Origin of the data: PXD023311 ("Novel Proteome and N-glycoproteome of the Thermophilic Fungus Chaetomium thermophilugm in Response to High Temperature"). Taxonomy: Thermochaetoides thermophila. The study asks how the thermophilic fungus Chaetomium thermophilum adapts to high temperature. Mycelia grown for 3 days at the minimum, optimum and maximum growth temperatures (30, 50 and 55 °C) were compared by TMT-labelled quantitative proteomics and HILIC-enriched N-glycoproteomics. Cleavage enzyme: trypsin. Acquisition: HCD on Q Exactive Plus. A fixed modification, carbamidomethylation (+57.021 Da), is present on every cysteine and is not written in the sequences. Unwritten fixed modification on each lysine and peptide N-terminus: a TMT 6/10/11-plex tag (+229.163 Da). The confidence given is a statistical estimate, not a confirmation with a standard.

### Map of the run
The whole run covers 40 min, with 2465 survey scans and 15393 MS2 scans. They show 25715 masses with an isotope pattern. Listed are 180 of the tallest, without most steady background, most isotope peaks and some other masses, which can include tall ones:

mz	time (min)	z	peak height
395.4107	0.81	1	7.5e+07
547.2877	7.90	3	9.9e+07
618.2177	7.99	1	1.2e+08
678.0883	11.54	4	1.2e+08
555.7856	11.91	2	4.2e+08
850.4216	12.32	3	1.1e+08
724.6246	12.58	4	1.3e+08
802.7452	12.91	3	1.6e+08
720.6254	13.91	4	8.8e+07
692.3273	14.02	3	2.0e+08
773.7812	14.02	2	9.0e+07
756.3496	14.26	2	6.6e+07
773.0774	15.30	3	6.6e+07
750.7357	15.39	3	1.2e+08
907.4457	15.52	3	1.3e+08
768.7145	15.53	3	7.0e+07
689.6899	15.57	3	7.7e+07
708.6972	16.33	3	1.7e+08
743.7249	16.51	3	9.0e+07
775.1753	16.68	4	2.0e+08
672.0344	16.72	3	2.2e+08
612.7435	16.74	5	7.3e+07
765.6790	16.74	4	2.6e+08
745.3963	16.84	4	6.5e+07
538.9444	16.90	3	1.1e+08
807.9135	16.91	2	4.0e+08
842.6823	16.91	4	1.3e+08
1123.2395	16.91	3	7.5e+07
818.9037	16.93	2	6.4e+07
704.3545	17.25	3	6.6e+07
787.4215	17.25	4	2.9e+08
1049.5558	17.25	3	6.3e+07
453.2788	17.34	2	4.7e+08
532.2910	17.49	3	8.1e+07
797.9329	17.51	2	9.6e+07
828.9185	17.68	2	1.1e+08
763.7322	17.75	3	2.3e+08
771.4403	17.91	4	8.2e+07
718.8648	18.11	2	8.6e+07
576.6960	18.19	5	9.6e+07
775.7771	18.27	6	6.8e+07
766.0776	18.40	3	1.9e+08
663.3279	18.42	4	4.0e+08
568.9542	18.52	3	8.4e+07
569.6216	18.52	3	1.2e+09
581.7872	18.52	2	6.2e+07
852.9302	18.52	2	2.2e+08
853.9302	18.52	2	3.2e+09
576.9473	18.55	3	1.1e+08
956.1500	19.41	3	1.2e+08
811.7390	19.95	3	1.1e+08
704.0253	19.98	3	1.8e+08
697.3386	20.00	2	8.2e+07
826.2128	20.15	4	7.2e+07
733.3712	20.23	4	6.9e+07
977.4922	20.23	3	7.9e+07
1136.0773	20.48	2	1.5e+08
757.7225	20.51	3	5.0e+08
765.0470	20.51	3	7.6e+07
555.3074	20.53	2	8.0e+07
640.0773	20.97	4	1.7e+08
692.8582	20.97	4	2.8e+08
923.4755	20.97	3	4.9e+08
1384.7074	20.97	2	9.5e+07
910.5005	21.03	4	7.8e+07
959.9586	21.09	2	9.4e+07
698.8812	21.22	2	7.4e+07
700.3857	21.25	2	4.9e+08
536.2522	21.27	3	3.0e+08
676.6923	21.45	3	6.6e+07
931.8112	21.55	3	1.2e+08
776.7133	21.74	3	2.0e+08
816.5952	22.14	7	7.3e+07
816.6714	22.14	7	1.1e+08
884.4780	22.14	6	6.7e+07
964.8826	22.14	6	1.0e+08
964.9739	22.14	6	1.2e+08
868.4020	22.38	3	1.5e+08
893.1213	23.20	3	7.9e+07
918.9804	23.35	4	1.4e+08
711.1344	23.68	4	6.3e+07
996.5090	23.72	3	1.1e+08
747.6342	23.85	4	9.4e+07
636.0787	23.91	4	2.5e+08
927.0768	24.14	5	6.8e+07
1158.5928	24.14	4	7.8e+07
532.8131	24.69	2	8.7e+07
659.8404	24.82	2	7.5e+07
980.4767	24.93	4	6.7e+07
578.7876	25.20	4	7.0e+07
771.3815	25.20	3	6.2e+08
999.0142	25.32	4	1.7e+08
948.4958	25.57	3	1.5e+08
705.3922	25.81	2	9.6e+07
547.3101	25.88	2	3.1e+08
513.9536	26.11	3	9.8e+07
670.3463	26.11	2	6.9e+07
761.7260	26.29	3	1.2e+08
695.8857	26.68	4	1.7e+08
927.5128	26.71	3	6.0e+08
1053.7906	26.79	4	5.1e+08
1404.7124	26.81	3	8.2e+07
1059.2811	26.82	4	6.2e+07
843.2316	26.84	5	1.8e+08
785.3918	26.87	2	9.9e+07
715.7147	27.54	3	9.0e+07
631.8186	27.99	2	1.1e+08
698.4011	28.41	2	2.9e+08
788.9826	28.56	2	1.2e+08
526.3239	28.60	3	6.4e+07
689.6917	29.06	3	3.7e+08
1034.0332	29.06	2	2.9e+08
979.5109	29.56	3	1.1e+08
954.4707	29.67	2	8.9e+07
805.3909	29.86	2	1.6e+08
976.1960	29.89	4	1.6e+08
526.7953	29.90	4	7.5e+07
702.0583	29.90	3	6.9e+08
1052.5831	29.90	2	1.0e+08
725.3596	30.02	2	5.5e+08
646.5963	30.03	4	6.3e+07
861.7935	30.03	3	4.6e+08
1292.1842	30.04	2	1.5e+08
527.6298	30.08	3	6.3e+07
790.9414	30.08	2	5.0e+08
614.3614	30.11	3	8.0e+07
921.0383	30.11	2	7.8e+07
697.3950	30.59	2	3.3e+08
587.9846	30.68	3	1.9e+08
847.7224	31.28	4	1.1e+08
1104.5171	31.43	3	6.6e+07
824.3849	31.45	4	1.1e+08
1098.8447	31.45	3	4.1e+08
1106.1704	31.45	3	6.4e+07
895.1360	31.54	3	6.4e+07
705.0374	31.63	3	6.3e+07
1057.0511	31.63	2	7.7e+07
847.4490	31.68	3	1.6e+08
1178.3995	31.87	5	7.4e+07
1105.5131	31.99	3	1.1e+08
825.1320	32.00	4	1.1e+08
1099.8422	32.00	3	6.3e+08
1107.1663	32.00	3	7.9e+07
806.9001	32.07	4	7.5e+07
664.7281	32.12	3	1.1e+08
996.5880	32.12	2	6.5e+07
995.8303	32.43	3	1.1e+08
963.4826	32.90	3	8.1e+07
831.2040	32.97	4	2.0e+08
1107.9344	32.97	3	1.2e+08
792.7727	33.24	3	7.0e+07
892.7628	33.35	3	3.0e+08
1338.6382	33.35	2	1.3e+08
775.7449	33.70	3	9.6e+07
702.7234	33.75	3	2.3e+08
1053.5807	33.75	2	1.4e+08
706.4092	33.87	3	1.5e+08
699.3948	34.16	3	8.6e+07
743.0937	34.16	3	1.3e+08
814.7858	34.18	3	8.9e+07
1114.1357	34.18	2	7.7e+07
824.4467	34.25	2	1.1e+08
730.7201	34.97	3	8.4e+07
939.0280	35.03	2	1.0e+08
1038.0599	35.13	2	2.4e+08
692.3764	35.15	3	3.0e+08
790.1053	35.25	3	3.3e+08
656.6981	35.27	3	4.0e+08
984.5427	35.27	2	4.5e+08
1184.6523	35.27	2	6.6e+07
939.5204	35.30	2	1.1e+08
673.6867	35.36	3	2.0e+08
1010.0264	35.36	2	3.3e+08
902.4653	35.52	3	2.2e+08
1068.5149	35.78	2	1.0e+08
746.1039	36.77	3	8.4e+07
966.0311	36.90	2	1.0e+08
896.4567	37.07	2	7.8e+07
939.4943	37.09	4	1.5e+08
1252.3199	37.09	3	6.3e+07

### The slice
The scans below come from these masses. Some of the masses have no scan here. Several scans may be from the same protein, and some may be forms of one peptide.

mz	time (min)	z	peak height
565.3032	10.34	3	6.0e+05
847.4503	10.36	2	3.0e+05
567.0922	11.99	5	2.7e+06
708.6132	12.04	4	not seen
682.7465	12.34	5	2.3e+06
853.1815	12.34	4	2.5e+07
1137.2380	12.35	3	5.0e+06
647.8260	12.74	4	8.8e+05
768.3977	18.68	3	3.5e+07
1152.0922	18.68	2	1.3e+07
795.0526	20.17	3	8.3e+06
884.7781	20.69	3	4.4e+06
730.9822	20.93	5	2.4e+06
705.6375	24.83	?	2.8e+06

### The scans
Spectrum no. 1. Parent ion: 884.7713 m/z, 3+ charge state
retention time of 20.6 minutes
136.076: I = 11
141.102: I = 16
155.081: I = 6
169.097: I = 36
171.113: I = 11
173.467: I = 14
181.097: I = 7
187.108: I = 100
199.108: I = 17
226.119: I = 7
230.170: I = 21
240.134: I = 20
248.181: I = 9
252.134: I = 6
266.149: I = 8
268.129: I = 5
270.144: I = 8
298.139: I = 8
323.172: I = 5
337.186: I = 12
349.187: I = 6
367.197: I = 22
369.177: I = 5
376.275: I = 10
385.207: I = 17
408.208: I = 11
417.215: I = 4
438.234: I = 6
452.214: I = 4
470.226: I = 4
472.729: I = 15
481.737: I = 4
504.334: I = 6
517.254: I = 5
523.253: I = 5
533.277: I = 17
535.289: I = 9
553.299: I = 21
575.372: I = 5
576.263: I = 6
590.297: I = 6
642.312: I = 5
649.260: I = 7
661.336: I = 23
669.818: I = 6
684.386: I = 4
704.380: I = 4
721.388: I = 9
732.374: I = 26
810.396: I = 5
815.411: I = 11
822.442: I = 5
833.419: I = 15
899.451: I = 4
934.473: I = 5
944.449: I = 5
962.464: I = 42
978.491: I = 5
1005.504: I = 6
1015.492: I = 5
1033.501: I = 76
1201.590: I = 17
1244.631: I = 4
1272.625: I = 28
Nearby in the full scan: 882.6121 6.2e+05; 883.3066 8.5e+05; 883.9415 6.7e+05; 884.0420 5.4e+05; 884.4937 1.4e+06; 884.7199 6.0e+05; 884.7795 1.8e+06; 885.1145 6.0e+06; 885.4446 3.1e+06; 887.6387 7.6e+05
Proposed peptide: STDGAATEAPAAPTSTTATPAPAPTPA
P(correct): 90%
Alternatives: none in contention
From: PH domain-containing protein (CTHT_0043960, G0S8Z2, Chaetomium thermophilum)
Identified fragments:
y2-18 169.097
internal-PT-28 171.113
internal-PT-18 181.097
y2 187.108
internal-PT 199.108
cleaved tag 230.170
internal-APA 240.134
internal-PAP 266.149
y3-18 270.144
internal-EAP 298.139
internal-PAAP 337.186
y4-18 367.197
internal-EAPA 369.177
y4 385.207
y5-18 438.234
b3 533.277
y6-18 535.289
y6 553.299
b4 590.297
b5 661.336
a6 704.380
y8 721.388
b6 732.374
b7-18 815.411
y9 822.442
b7 833.419
a8 934.473
b8-18 944.449
b8 962.464
a9 1005.504
b9-18 1015.492
b9 1033.501
b11 1201.590
a12 1244.631
b12 1272.625

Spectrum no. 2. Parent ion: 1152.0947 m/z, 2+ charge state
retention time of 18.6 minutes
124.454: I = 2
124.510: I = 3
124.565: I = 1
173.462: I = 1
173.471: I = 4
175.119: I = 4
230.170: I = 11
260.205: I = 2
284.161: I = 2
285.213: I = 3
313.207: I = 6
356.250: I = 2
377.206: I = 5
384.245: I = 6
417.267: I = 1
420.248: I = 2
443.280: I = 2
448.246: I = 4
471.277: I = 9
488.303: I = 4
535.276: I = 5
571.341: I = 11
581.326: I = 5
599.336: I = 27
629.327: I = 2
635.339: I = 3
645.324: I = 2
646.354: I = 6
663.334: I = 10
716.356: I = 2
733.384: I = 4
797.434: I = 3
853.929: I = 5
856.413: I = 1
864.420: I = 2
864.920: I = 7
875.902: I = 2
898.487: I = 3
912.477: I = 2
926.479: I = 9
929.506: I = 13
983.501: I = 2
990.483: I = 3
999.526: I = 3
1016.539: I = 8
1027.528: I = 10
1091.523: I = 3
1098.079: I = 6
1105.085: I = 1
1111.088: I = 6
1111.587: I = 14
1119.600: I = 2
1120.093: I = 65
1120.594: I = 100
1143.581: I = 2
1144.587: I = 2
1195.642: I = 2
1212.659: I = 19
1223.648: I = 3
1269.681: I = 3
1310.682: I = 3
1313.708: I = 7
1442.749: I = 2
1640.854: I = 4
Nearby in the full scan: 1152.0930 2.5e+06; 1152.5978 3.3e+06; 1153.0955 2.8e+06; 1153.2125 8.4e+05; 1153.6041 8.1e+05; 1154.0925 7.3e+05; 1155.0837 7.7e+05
Proposed peptide: M(+15.99)ASQPTETPVSPVSPTATTR
P(correct): 99%
Alternatives: none in contention
From: PH domain-containing protein (CTHT_0043960, G0S8Z2, Chaetomium thermophilum)
Identified fragments:
y1 175.119
cleaved tag 230.170
internal-PVS 284.161
b1 377.206
b2-64 384.245
a2 420.248
b2 448.246
b3-64 471.277
b3 535.276
b4-64 599.336
y6-17 629.327
a4 635.339
b4-18 645.324
y6 646.354
b4 663.334
y7-17 716.356
y7 733.384
b6-64 797.434
y9-17 912.477
b7-64 926.479
y9 929.506
b7 990.483
y10 1016.539
b8-64 1027.528
b8 1091.523
precursor-64^2 1120.093
precursor-64^2 iso1 1120.594
precursor-17^2 1143.581
y12-17 1195.642
y12 1212.659
b10-64 1223.648
b11-64 1310.682
y13 1313.708
y14 1442.749
y16 1640.854

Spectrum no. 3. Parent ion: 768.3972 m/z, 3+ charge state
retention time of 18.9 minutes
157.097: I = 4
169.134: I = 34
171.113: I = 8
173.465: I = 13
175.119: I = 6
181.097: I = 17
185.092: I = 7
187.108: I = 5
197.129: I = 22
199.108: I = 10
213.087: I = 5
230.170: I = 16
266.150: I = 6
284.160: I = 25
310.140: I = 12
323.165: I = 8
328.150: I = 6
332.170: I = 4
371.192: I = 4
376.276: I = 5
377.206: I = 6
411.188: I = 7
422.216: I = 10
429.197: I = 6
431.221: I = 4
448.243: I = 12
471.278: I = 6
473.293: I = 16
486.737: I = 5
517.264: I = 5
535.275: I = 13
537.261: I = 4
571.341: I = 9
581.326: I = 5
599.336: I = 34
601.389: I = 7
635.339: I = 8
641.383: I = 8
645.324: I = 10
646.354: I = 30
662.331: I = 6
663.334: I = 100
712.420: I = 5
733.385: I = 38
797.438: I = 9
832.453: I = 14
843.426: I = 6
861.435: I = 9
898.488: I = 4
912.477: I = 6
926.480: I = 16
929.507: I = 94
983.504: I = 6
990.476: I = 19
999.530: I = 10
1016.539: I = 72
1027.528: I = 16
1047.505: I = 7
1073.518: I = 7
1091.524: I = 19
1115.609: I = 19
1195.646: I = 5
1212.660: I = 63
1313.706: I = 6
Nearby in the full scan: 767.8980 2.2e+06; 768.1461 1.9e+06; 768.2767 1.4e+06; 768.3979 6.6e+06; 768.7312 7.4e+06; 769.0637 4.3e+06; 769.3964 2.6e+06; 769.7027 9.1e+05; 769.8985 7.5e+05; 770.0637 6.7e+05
Same neutral mass as scan 2, in a different charge state and at about the same time. Shared peaks include scan 2's b8, y1, y6, y7, y9, y10, y12 and y13.
Proposed peptide: M(+15.99)ASQPTETPVSPVSPTATTR
P(correct): 99%
Alternatives: none in contention
From: PH domain-containing protein (CTHT_0043960, G0S8Z2, Chaetomium thermophilum)
Identified fragments:
internal-SP-28 157.097
internal-PV-28 169.134
internal-PT-28 171.113
y1 175.119
internal-PT-18 181.097
internal-SP 185.092
internal-VS 187.108
internal-PV 197.129
internal-PT 199.108
cleaved tag 230.170
y5-18^2 266.150
internal-PVS 284.160
internal-PTE-18 310.140
internal-PTE 328.150
internal-SPVS 371.192
b1 377.206
internal-PTET 429.197
y4-17 431.221
b2 448.243
b3-64 471.278
b3-18 517.264
b3 535.275
b4-64 599.336
a4 635.339
b4-18 645.324
y6 646.354
b4 663.334
y7 733.385
b6-64 797.438
y8 832.453
b6-18 843.426
b6 861.435
y9-17 912.477
b7-64 926.480
y9 929.507
b7 990.476
y10 1016.539
b8-64 1027.528
b8-18 1073.518
b8 1091.524
y11 1115.609
y12 1212.660
y13 1313.706

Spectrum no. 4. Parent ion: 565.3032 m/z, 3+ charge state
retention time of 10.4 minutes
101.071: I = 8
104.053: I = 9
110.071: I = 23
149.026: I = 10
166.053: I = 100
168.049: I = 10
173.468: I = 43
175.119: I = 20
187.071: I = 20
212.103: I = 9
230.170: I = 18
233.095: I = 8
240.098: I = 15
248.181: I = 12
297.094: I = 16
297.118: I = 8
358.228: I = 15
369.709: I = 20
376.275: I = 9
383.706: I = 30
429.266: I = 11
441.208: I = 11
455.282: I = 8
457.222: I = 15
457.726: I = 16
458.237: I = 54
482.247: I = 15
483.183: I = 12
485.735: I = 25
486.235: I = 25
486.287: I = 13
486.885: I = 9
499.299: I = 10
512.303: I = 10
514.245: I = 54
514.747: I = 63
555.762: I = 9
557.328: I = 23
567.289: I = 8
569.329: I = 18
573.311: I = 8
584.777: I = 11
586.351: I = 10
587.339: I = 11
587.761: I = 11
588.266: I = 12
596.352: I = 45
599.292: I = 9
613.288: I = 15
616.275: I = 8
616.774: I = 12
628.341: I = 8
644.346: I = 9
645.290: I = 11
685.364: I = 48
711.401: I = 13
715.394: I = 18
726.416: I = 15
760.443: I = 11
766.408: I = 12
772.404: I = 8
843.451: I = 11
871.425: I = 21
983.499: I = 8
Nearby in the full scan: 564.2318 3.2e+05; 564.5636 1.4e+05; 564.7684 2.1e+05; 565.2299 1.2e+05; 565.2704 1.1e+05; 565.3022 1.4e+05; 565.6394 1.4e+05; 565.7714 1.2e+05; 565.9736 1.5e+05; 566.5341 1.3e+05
Proposed peptide: QAQPGPNQAQAQAR
P(correct): 90%
Alternatives: none in contention
From: ARID domain-containing protein (CTHT_0020070, G0S385, Chaetomium thermophilum)
Identified fragments:
immonium Q 101.071
y1 175.119
cleaved tag 230.170
b1 358.228
b2 429.266
b3 557.328
y5 573.311
y6 644.346
b5 711.401
y7 772.404
y9 983.499

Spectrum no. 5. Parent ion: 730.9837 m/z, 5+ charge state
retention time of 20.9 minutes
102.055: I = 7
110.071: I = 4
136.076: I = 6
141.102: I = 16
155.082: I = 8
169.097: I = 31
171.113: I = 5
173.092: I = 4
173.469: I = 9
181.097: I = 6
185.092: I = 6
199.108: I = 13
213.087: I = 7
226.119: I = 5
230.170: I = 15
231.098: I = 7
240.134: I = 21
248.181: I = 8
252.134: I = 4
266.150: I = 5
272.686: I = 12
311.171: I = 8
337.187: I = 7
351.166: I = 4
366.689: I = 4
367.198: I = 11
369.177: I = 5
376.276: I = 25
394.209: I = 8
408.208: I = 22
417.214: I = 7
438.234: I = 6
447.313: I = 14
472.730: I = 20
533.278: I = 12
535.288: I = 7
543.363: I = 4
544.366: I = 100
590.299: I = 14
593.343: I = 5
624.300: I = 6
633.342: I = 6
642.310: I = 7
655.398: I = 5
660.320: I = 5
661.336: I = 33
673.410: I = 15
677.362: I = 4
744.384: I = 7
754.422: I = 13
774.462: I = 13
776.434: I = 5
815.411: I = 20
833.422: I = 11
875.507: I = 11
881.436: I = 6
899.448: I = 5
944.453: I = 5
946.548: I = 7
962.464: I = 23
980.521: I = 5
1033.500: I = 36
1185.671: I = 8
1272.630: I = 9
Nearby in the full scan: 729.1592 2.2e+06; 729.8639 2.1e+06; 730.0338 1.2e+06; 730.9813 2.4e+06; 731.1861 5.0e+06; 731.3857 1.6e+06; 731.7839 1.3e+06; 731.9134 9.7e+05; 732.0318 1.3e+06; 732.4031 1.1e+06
Against scan 1, the neutral mass is about 998.59 Da heavier. Recurring here: that scan's b3, b4, b5, b7, b8, b9 and b12.
Proposed peptide: STDGAATEAPAAPTSTTATPAPAPTPAAATTEPAK
P(correct): 90%
Alternatives: none in contention
From: PH domain-containing protein (CTHT_0043960, G0S8Z2, Chaetomium thermophilum)
Identified fragments:
immonium E 102.055
internal-AP-28 141.102
internal-AT-18 155.082
internal-AP 169.097
internal-PT-28 171.113
internal-AT 173.092
internal-PT-18 181.097
internal-PT 199.108
internal-TE-18 213.087
cleaved tag 230.170
internal-TE 231.098
internal-APA 240.134
internal-PAP 266.150
y3^2 272.686
internal-APAA 311.171
internal-PAAP 337.187
internal-TPAP 367.198
internal-EAPA 369.177
y1 376.276
internal-PAAPT 438.234
y2 447.313
b3 533.278
internal-PAPAPT 535.288
y3 544.366
b4 590.299
y10^2 593.343
a5 633.342
y4-18 655.398
b5 661.336
y4 673.410
y5 774.462
y14^2 776.434
b7-18 815.411
b7 833.422
y6 875.507
b8-18 944.453
y7 946.548
b8 962.464
b9 1033.500
y10 1185.671
b12 1272.630

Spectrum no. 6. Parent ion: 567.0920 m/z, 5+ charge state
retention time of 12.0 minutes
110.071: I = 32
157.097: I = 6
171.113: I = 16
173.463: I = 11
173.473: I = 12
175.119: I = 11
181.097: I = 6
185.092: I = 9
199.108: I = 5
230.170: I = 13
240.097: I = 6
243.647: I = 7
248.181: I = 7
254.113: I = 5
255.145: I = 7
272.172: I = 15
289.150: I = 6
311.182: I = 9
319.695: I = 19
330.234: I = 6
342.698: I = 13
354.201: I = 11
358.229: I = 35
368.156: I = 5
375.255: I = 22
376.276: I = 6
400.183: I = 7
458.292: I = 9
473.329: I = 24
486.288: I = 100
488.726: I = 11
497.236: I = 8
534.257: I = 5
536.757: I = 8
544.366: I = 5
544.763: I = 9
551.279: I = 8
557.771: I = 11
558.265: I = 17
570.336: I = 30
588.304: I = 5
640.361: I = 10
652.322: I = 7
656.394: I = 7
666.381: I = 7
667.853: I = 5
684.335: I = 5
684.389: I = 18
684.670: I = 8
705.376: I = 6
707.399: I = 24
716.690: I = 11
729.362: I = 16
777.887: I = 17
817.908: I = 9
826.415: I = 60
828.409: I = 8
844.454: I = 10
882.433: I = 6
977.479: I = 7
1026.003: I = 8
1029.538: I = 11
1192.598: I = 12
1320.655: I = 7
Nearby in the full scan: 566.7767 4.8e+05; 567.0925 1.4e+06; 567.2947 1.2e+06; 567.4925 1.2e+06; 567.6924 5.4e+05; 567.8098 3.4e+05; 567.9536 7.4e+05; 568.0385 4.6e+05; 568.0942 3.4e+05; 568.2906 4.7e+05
Proposed peptide: QQPTPPSSQPPHQYGQHHGQIPR
P(correct): 99%
Alternatives: none in contention
From: non-specific serine/threonine protein kinase (CTHT_0044110, G0S907, Chaetomium thermophilum)
Identified fragments:
immonium H 110.071
internal-PS-28 157.097
internal-PT-28 171.113
y1 175.119
internal-PT-18 181.097
internal-PS 185.092
internal-PT 199.108
cleaved tag 230.170
y2-17 255.145
y2 272.172
a1 330.234
y6^2 354.201
b1 358.229
internal-PSSQ 400.183
a2 458.292
b2 486.288
internal-PPSSQ 497.236
y14^3 551.279
y5 570.336
y11-17^2 652.322
a4 656.394
b4-18 666.381
y18^3 684.335
b4 684.389
y18^3 iso1 684.670
y6 707.399
y19^3 716.690
y12^2 729.362
y13^2 777.887
y14-17^2 817.908
y14^2 826.415
y7 844.454
y17^2 977.479
y18^2 1026.003
y9 1029.538
y10 1192.598
y11 1320.655

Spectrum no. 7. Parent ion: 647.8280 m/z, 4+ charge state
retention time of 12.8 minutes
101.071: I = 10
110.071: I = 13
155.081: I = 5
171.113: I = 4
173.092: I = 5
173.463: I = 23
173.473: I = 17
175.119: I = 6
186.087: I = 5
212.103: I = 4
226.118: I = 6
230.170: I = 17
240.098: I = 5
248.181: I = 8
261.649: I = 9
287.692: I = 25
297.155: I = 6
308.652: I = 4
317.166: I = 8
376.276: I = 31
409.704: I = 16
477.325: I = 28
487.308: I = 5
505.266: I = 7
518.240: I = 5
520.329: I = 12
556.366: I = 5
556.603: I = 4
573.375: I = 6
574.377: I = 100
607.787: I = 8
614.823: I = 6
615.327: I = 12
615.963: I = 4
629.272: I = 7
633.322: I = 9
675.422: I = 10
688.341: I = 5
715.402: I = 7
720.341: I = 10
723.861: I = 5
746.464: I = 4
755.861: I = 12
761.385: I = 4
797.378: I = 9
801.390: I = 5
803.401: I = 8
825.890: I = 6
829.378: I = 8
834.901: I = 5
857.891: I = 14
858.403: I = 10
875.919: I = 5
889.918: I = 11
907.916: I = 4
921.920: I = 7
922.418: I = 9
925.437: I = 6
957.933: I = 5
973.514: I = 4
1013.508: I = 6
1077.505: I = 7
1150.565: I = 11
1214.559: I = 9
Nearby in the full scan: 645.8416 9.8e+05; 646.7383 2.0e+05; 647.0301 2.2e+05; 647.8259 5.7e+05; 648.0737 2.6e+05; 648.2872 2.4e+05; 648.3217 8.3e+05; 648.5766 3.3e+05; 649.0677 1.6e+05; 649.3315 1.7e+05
Proposed peptide: M(+15.99)QQQGAMGHPQAM(+15.99)GQATPTK
P(correct): 99%
Alternatives: none in contention
From: ARID domain-containing protein (CTHT_0020070, G0S385, Chaetomium thermophilum)
Identified fragments:
immonium Q 101.071
immonium H 110.071
internal-AT-18 155.081
internal-AT 173.092
internal-QG 186.087
internal-PQ 226.118
cleaved tag 230.170
y3^2 287.692
internal-PQA 297.155
y1 376.276
y2 477.325
b2 505.266
y3-18 556.366
y3 574.377
b9^2 607.787
internal-PQAM(+15.99)GQ 629.272
b3 633.322
y4 675.422
b11^2 720.341
y5 746.464
b12^2 755.861
b4 761.385
b13^2 829.378
b14^2 857.891
b15^2 921.920
b15^2 iso1 922.418
b8-64 1013.508
b8 1077.505
b9-64 1150.565
b9 1214.559

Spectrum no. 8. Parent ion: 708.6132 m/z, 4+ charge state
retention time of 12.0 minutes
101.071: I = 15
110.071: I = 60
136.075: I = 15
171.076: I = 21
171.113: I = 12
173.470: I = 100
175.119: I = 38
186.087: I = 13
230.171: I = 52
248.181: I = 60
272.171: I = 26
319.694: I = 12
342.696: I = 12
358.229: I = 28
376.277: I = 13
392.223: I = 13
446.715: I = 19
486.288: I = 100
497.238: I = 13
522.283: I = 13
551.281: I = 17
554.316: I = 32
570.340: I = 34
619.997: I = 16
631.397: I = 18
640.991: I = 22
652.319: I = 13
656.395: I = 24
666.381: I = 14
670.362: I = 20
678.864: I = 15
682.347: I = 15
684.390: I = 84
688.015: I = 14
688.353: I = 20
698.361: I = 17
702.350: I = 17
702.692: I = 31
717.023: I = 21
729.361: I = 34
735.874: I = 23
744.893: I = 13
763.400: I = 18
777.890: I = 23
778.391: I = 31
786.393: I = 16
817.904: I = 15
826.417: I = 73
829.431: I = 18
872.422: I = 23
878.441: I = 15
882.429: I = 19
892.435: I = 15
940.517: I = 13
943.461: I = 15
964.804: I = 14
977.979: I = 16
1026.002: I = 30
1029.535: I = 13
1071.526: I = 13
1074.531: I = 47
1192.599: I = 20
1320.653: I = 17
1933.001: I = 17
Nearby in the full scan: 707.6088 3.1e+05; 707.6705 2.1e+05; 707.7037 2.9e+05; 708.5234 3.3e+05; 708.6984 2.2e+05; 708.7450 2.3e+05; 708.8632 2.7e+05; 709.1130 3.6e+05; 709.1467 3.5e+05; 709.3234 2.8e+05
The same neutral mass as scan 6, at another charge and at about the same time. Recurring here: that scan's y9, y10, y11, y12^2, y13^2, y14^2, y14^3 and y18^2.
Proposed peptide: QQPTPPSSQPPHQYGQHHGQIPR
P(correct): 99%
Alternatives: none in contention
From: non-specific serine/threonine protein kinase (CTHT_0044110, G0S907, Chaetomium thermophilum)
Identified fragments:
immonium Q 101.071
immonium H 110.071
immonium Y 136.075
y1 175.119
internal-GQ 186.087
cleaved tag 230.171
y2 272.171
b1 358.229
b2 486.288
internal-PPSSQ 497.238
y14^3 551.281
y5 570.340
y11-17^2 652.319
a4 656.395
b4-18 666.381
b4 684.390
y12^2 729.361
y13^2 777.890
y13^2 iso1 778.391
y14-17^2 817.904
y14^2 826.417
y18^2 1026.002
y9 1029.535
y19^2 1074.531
y10 1192.599
y11 1320.653

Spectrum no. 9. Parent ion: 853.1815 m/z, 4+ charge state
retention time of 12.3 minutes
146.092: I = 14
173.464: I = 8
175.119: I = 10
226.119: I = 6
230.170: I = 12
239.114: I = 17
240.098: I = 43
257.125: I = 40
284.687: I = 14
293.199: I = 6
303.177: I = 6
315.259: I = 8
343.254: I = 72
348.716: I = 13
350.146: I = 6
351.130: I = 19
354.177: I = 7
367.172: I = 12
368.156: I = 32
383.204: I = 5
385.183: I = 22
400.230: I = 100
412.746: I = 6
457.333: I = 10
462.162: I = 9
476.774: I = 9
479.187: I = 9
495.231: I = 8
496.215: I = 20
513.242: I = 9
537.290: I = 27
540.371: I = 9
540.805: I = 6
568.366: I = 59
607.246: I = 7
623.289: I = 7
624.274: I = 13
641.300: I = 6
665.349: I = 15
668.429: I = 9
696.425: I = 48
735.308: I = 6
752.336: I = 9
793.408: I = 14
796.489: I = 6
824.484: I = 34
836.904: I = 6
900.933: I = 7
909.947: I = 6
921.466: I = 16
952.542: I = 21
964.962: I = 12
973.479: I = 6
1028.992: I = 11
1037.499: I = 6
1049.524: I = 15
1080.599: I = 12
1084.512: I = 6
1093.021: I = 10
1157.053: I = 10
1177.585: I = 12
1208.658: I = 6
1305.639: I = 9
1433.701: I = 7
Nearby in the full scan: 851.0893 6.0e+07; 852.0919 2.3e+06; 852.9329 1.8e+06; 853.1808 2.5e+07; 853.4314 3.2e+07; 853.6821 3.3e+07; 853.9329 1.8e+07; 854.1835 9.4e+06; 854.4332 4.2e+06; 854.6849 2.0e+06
Proposed peptide: LPQQQQQQQQQQQQQQQQQQQHPGAR
P(correct): 99%
Alternatives: none in contention
From: non-specific serine/threonine protein kinase (CTHT_0044110, G0S907, Chaetomium thermophilum)
Identified fragments:
y1 175.119
internal-PQ 226.119
cleaved tag 230.170
internal-QQ 257.125
y3 303.177
a1 315.259
b1 343.254
internal-PQQ 354.177
y4-17 383.204
internal-QQQ 385.183
y4 400.230
internal-QQQQ 513.242
y5 537.290
a3 540.371
b3 568.366
y6 665.349
a4 668.429
b4 696.425
y7 793.408
a5 796.489
b5 824.484
y14-17^2 836.904
y15-17^2 900.933
y8 921.466
b6 952.542
y16-17^2 964.962
y16^2 973.479
y17-17^2 1028.992
y17^2 1037.499
y9 1049.524
b7 1080.599
y18-17^2 1093.021
y19-17^2 1157.053
y10 1177.585
b8 1208.658
y11 1305.639
y12 1433.701

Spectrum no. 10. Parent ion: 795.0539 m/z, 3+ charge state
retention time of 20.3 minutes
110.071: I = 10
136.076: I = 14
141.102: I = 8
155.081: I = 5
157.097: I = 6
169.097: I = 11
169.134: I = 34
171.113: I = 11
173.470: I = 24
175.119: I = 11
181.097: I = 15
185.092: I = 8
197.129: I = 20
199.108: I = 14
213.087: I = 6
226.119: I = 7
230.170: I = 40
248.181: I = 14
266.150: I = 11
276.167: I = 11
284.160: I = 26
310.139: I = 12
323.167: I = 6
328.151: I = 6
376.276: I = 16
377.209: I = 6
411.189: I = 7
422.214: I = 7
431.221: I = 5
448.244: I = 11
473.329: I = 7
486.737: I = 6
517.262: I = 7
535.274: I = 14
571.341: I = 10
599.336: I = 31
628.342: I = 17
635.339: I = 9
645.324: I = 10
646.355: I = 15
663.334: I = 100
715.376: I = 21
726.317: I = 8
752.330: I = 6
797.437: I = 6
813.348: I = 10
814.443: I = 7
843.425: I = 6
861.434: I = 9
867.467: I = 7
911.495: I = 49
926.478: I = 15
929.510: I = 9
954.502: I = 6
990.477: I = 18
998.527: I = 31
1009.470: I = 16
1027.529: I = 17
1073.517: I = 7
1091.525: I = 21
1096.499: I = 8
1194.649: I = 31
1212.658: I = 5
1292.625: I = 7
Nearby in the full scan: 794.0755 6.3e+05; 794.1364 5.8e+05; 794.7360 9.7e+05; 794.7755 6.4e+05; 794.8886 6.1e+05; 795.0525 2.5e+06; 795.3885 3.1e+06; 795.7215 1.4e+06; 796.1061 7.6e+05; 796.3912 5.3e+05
Proposed peptide: M(+15.99)ASQPTETPVSPVSPTAT(+79.97)TR
P(correct): 45%
Alternatives: M(+15.99)ASQPTETPVSPVS(+79.97)PTATTR (prob. 40%); M(+15.99)ASQPTETPVSPVSPT(+79.97)ATTR (prob. 5%)
Too few site-determining ions to place the modification firmly.
From: PH domain-containing protein (CTHT_0043960, G0S8Z2, Chaetomium thermophilum)
Identified fragments under the best match:
internal-SP-28 157.097
internal-PV-28 169.134
internal-PT-28 171.113
y1 175.119
internal-PT-18 181.097
internal-SP 185.092
internal-PV 197.129
internal-PT 199.108
internal-QP 226.119
cleaved tag 230.170
y5-98^2 266.150
y2 276.167
internal-PVS 284.160
internal-PTE-18 310.139
internal-PTE 328.151
b1 377.209
b2 448.244
b3-18 517.262
b3 535.274
b4-64 599.336
y6-98 628.342
a4 635.339
b4-18 645.324
b4 663.334
y7-98 715.376
y6 726.317
b6-64 797.437
y7 813.348
y8-98 814.443
b6-18 843.425
b6 861.434
y9-98 911.495
b7-64 926.478
b7 990.477
y10-98 998.527
y9 1009.470
b8-64 1027.529
b8-18 1073.517
b8 1091.525
y10 1096.499
y12-98 1194.649
y12 1292.625

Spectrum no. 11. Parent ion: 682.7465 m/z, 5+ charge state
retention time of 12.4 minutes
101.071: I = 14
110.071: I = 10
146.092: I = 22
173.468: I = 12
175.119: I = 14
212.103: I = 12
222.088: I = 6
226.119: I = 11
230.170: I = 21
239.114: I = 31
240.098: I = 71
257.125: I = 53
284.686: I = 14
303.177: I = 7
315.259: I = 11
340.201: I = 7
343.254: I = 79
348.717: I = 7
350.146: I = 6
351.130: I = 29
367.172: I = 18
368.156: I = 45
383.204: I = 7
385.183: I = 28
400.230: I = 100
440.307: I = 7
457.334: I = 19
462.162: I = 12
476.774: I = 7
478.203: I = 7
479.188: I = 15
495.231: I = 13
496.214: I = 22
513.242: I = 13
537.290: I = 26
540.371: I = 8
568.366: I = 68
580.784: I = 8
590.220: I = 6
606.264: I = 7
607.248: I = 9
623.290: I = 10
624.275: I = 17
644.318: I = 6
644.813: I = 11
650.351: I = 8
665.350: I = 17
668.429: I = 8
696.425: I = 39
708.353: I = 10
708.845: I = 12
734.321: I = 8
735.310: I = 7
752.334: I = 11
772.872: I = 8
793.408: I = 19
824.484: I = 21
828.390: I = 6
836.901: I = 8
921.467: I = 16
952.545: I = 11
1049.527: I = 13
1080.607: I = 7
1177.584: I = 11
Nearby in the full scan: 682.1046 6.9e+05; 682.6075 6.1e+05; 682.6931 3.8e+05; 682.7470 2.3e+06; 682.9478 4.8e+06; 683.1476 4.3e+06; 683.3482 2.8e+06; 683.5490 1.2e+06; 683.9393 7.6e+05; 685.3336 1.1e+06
The same neutral mass as scan 9, at another charge and at about the same time. Recurring here: scan 9's y3, y4, y5, y6, y7, y8, y9 and y10.
Proposed peptide: LPQQQQQQQQQQQQQQQQQQQHPGAR
P(correct): 99%
Alternatives: none in contention
From: non-specific serine/threonine protein kinase (CTHT_0044110, G0S907, Chaetomium thermophilum)
Identified fragments:
immonium Q 101.071
immonium H 110.071
y1 175.119
internal-PQ 226.119
cleaved tag 230.170
internal-QQ 257.125
y3 303.177
a1 315.259
b1 343.254
y4-17 383.204
internal-QQQ 385.183
y4 400.230
b2 440.307
internal-QQQQ 513.242
y5 537.290
a3 540.371
b3 568.366
y10-17^2 580.784
y11-17^2 644.813
y6 665.350
a4 668.429
b4 696.425
y12-17^2 708.845
y13-17^2 772.872
y7 793.408
b5 824.484
y14-17^2 836.901
y8 921.467
b6 952.545
y9 1049.527
b7 1080.607
y10 1177.584

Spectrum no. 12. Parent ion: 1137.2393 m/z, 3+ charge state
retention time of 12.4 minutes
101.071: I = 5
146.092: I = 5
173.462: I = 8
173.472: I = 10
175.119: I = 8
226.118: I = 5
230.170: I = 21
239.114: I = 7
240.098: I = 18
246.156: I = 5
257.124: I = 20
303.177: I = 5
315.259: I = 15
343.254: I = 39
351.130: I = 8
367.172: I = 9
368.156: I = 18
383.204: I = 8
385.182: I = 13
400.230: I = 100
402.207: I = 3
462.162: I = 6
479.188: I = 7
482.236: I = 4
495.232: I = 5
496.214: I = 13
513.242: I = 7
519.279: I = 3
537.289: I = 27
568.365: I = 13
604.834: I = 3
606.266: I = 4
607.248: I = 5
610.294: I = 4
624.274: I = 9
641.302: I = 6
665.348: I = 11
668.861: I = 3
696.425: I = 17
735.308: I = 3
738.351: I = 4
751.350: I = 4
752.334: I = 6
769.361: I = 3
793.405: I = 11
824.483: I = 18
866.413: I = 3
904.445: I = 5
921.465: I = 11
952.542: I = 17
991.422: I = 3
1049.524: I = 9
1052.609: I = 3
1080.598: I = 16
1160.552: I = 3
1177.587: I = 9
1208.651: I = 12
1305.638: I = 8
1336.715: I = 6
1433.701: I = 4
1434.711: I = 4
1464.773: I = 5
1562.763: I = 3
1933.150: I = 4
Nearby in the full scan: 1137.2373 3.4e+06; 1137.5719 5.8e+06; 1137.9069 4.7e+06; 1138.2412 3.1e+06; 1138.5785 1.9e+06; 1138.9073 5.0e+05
Same neutral mass as scan 11, at another charge and at about the same time. The peaks in common include scan 11's y3, y4, y5, y6, y7, y8, y9 and y10.
Proposed peptide: LPQQQQQQQQQQQQQQQQQQQHPGAR
P(correct): 99%
Alternatives: none in contention
From: non-specific serine/threonine protein kinase (CTHT_0044110, G0S907, Chaetomium thermophilum)
Identified fragments:
immonium Q 101.071
y1 175.119
internal-PQ 226.118
cleaved tag 230.170
y2 246.156
internal-QQ 257.124
y3 303.177
a1 315.259
b1 343.254
y4-17 383.204
internal-QQQ 385.182
y4 400.230
internal-PQQQ 482.236
internal-QQQQ 513.242
y5 537.289
b3 568.365
internal-PQQQQ 610.294
y6 665.348
b4 696.425
internal-PQQQQQ 738.351
y7 793.405
b5 824.483
y8-17 904.445
y8 921.465
b6 952.542
y9 1049.524
a7 1052.609
b7 1080.598
y10-17 1160.552
y10 1177.587
b8 1208.651
y11 1305.638
b9 1336.715
y12 1433.701
y12 iso1 1434.711
b10 1464.773

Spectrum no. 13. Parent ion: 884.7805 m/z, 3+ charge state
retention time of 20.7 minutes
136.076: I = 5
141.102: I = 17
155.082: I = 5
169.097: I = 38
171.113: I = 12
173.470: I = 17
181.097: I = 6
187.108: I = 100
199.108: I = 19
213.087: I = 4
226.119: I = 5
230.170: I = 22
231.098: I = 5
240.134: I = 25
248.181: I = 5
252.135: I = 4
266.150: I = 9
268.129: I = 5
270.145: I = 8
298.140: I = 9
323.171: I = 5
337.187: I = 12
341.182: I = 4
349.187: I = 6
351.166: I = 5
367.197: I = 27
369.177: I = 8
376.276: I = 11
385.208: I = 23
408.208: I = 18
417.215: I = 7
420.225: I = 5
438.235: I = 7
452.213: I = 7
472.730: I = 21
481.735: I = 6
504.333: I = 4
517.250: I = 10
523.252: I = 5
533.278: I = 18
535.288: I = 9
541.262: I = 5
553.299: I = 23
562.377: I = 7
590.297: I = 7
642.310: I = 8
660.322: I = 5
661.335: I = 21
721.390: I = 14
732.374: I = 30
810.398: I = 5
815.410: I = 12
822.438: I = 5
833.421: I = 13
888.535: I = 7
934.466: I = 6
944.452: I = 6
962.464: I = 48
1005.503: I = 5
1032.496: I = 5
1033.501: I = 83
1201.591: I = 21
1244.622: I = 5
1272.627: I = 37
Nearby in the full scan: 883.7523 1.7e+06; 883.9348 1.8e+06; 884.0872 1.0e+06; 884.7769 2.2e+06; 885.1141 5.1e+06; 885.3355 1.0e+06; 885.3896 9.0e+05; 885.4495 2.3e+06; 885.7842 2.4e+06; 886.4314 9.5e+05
The same precursor as scan 1 and at about the same time. The peaks in common include that scan's b9, b11, b12, y2, y4, y6, y8 and y9.
Proposed peptide: STDGAATEAPAAPTSTTATPAPAPTPA
P(correct): 99%
Alternatives: none in contention
From: PH domain-containing protein (CTHT_0043960, G0S8Z2, Chaetomium thermophilum)
Identified fragments:
y2-18 169.097
internal-PT-28 171.113
internal-PT-18 181.097
y2 187.108
internal-PT 199.108
internal-TE-18 213.087
cleaved tag 230.170
internal-TE 231.098
internal-APA 240.134
internal-PAP 266.150
y3-18 270.145
internal-EAP 298.140
internal-PAAP 337.187
internal-AAPT 341.182
y4-18 367.197
internal-EAPA 369.177
y4 385.208
y5-18 438.235
b3 533.278
y6-18 535.288
y6 553.299
b4 590.297
b5 661.335
y8 721.390
b6 732.374
b7-18 815.410
y9 822.438
b7 833.421
a8 934.466
b8-18 944.452
b8 962.464
a9 1005.503
b9 1033.501
b11 1201.591
b12 1272.627

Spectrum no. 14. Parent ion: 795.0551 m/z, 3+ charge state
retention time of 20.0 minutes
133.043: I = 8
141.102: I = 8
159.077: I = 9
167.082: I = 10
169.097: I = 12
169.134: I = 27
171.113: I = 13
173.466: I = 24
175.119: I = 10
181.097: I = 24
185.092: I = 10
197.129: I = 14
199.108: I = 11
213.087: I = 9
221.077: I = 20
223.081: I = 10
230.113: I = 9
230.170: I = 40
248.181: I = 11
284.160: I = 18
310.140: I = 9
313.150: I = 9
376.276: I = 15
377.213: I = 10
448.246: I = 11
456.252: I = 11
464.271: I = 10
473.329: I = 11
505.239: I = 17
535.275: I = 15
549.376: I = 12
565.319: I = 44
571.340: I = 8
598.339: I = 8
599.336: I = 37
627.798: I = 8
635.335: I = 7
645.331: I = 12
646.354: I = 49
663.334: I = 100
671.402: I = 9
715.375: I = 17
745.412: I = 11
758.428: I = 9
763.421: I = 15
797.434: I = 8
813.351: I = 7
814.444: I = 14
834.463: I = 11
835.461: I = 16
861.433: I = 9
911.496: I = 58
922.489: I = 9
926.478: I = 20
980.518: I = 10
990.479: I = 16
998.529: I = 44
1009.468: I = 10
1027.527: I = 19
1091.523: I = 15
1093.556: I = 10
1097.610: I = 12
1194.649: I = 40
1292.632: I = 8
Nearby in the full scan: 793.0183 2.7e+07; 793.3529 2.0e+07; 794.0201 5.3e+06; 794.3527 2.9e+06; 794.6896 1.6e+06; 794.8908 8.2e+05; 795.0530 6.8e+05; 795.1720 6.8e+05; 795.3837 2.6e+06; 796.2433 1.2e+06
Against scan 2, this peptide measures about 79.97 Da heavier. The peaks in common include that scan's b2, b3, b4, b7, b8, y1 and y6. Moved by the same mass: scan 2's y7 to 813.351, y9 to 1009.468, y12 to 1292.632.
Proposed peptide: M(+15.99)ASQPTETPVSPVS(+79.97)PTATTR
P(correct): 98%
Alternatives: none in contention
From: PH domain-containing protein (CTHT_0043960, G0S8Z2, Chaetomium thermophilum)
Identified fragments:
internal-AS 159.077
internal-SP-18 167.082
internal-PV-28 169.134
internal-PT-28 171.113
y1 175.119
internal-PT-18 181.097
internal-SP 185.092
internal-PV 197.129
internal-PT 199.108
cleaved tag 230.170
internal-PVS 284.160
internal-SQP 313.150
b2 448.246
y9-98^2 456.252
y9^2 505.239
b3 535.275
b4-64 599.336
a4 635.335
b4-18 645.331
y6 646.354
b4 663.334
y7-98 715.375
b6-64 797.434
y7 813.351
y8-98 814.444
b6 861.433
y9-98 911.496
b7-64 926.478
b7 990.479
y10-98 998.529
y9 1009.468
b8-64 1027.527
b8 1091.523
y11-98 1097.610
y12-98 1194.649
y12 1292.632

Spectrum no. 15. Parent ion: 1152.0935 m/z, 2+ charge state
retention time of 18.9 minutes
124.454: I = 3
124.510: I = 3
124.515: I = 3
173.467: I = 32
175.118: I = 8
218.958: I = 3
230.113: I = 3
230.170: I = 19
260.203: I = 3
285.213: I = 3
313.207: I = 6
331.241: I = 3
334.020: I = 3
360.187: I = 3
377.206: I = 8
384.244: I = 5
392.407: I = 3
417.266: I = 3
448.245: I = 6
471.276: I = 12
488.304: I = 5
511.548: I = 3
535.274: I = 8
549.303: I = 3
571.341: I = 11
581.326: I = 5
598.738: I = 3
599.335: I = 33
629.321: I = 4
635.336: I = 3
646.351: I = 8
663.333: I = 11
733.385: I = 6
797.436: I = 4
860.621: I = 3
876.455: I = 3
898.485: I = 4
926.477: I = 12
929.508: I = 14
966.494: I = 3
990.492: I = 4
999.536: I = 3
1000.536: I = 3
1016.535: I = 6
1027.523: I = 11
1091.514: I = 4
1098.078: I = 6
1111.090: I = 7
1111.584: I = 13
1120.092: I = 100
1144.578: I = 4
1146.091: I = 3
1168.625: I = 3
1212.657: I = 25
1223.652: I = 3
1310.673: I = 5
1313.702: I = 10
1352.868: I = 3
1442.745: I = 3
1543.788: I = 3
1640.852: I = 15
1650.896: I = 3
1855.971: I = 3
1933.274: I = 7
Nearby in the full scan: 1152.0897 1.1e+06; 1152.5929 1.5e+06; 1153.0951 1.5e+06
The same precursor as scan 2 and at about the same time. Recurring here: that scan's y6, y7, y9, y10, y12, y13, y14 and y16.
Proposed peptide: M(+15.99)ASQPTETPVSPVSPTATTR
P(correct): 99%
Alternatives: none in contention
From: PH domain-containing protein (CTHT_0043960, G0S8Z2, Chaetomium thermophilum)
Identified fragments:
y1 175.118
cleaved tag 230.170
y3-17 360.187
b1 377.206
b2-64 384.244
b2 448.245
b3-64 471.276
b3 535.274
y5 549.303
b4-64 599.335
y6-17 629.321
a4 635.336
y6 646.351
b4 663.333
y7 733.385
b6-64 797.436
y17-17^2 876.455
b7-64 926.477
y9 929.508
y10 1016.535
b8-64 1027.523
b8 1091.514
precursor-64^2 1120.092
y12 1212.657
b10-64 1223.652
b11-64 1310.673
y13 1313.702
y14 1442.745
y15 1543.788
y16 1640.852

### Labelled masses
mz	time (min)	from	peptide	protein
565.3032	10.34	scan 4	QAQPGPNQAQAQAR	ARID domain-containing protein (G0S385)
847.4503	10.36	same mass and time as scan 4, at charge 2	QAQPGPNQAQAQAR	ARID domain-containing protein (G0S385)
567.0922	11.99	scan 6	QQPTPPSSQPPHQYGQHHGQIPR	non-specific serine/threonine protein kinase (G0S907)
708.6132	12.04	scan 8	QQPTPPSSQPPHQYGQHHGQIPR	non-specific serine/threonine protein kinase (G0S907)
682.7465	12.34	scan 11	LPQQQQQQQQQQQQQQQQQQQHPGAR	non-specific serine/threonine protein kinase (G0S907)
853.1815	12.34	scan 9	LPQQQQQQQQQQQQQQQQQQQHPGAR	non-specific serine/threonine protein kinase (G0S907)
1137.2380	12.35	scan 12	LPQQQQQQQQQQQQQQQQQQQHPGAR	non-specific serine/threonine protein kinase (G0S907)
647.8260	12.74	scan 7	M(+15.99)QQQGAMGHPQAM(+15.99)GQATPTK	ARID domain-containing protein (G0S385)
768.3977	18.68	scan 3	M(+15.99)ASQPTETPVSPVSPTATTR	PH domain-containing protein (G0S8Z2)
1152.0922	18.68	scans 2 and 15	M(+15.99)ASQPTETPVSPVSPTATTR	PH domain-containing protein (G0S8Z2)
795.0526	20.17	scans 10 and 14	M(+15.99)ASQPTETPVSPVS(+79.97)PTATTR	PH domain-containing protein (G0S8Z2)
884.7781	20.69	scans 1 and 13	STDGAATEAPAAPTSTTATPAPAPTPA	PH domain-containing protein (G0S8Z2)
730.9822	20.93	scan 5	STDGAATEAPAAPTSTTATPAPAPTPAAATTEPAK	PH domain-containing protein (G0S8Z2)
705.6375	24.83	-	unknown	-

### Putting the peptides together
- Scans 1, 2, 3, 5, 10, 13, 14 and 15: 3 peptides of PH domain-containing protein (CTHT_0043960, G0S8Z2, Chaetomium thermophilum). These scans cover residues 21-75 of its 550 residues.
- Scans 4 and 7: 2 peptides of ARID domain-containing protein (CTHT_0020070, G0S385, Chaetomium thermophilum). These scans cover residues 455-468 and 603-622 of its 1240 residues.
- Scans 6, 8, 9, 11 and 12: 2 peptides of non-specific serine/threonine protein kinase (CTHT_0044110, G0S907, Chaetomium thermophilum). These scans cover residues 666-688 and 701-726 of its 1037 residues.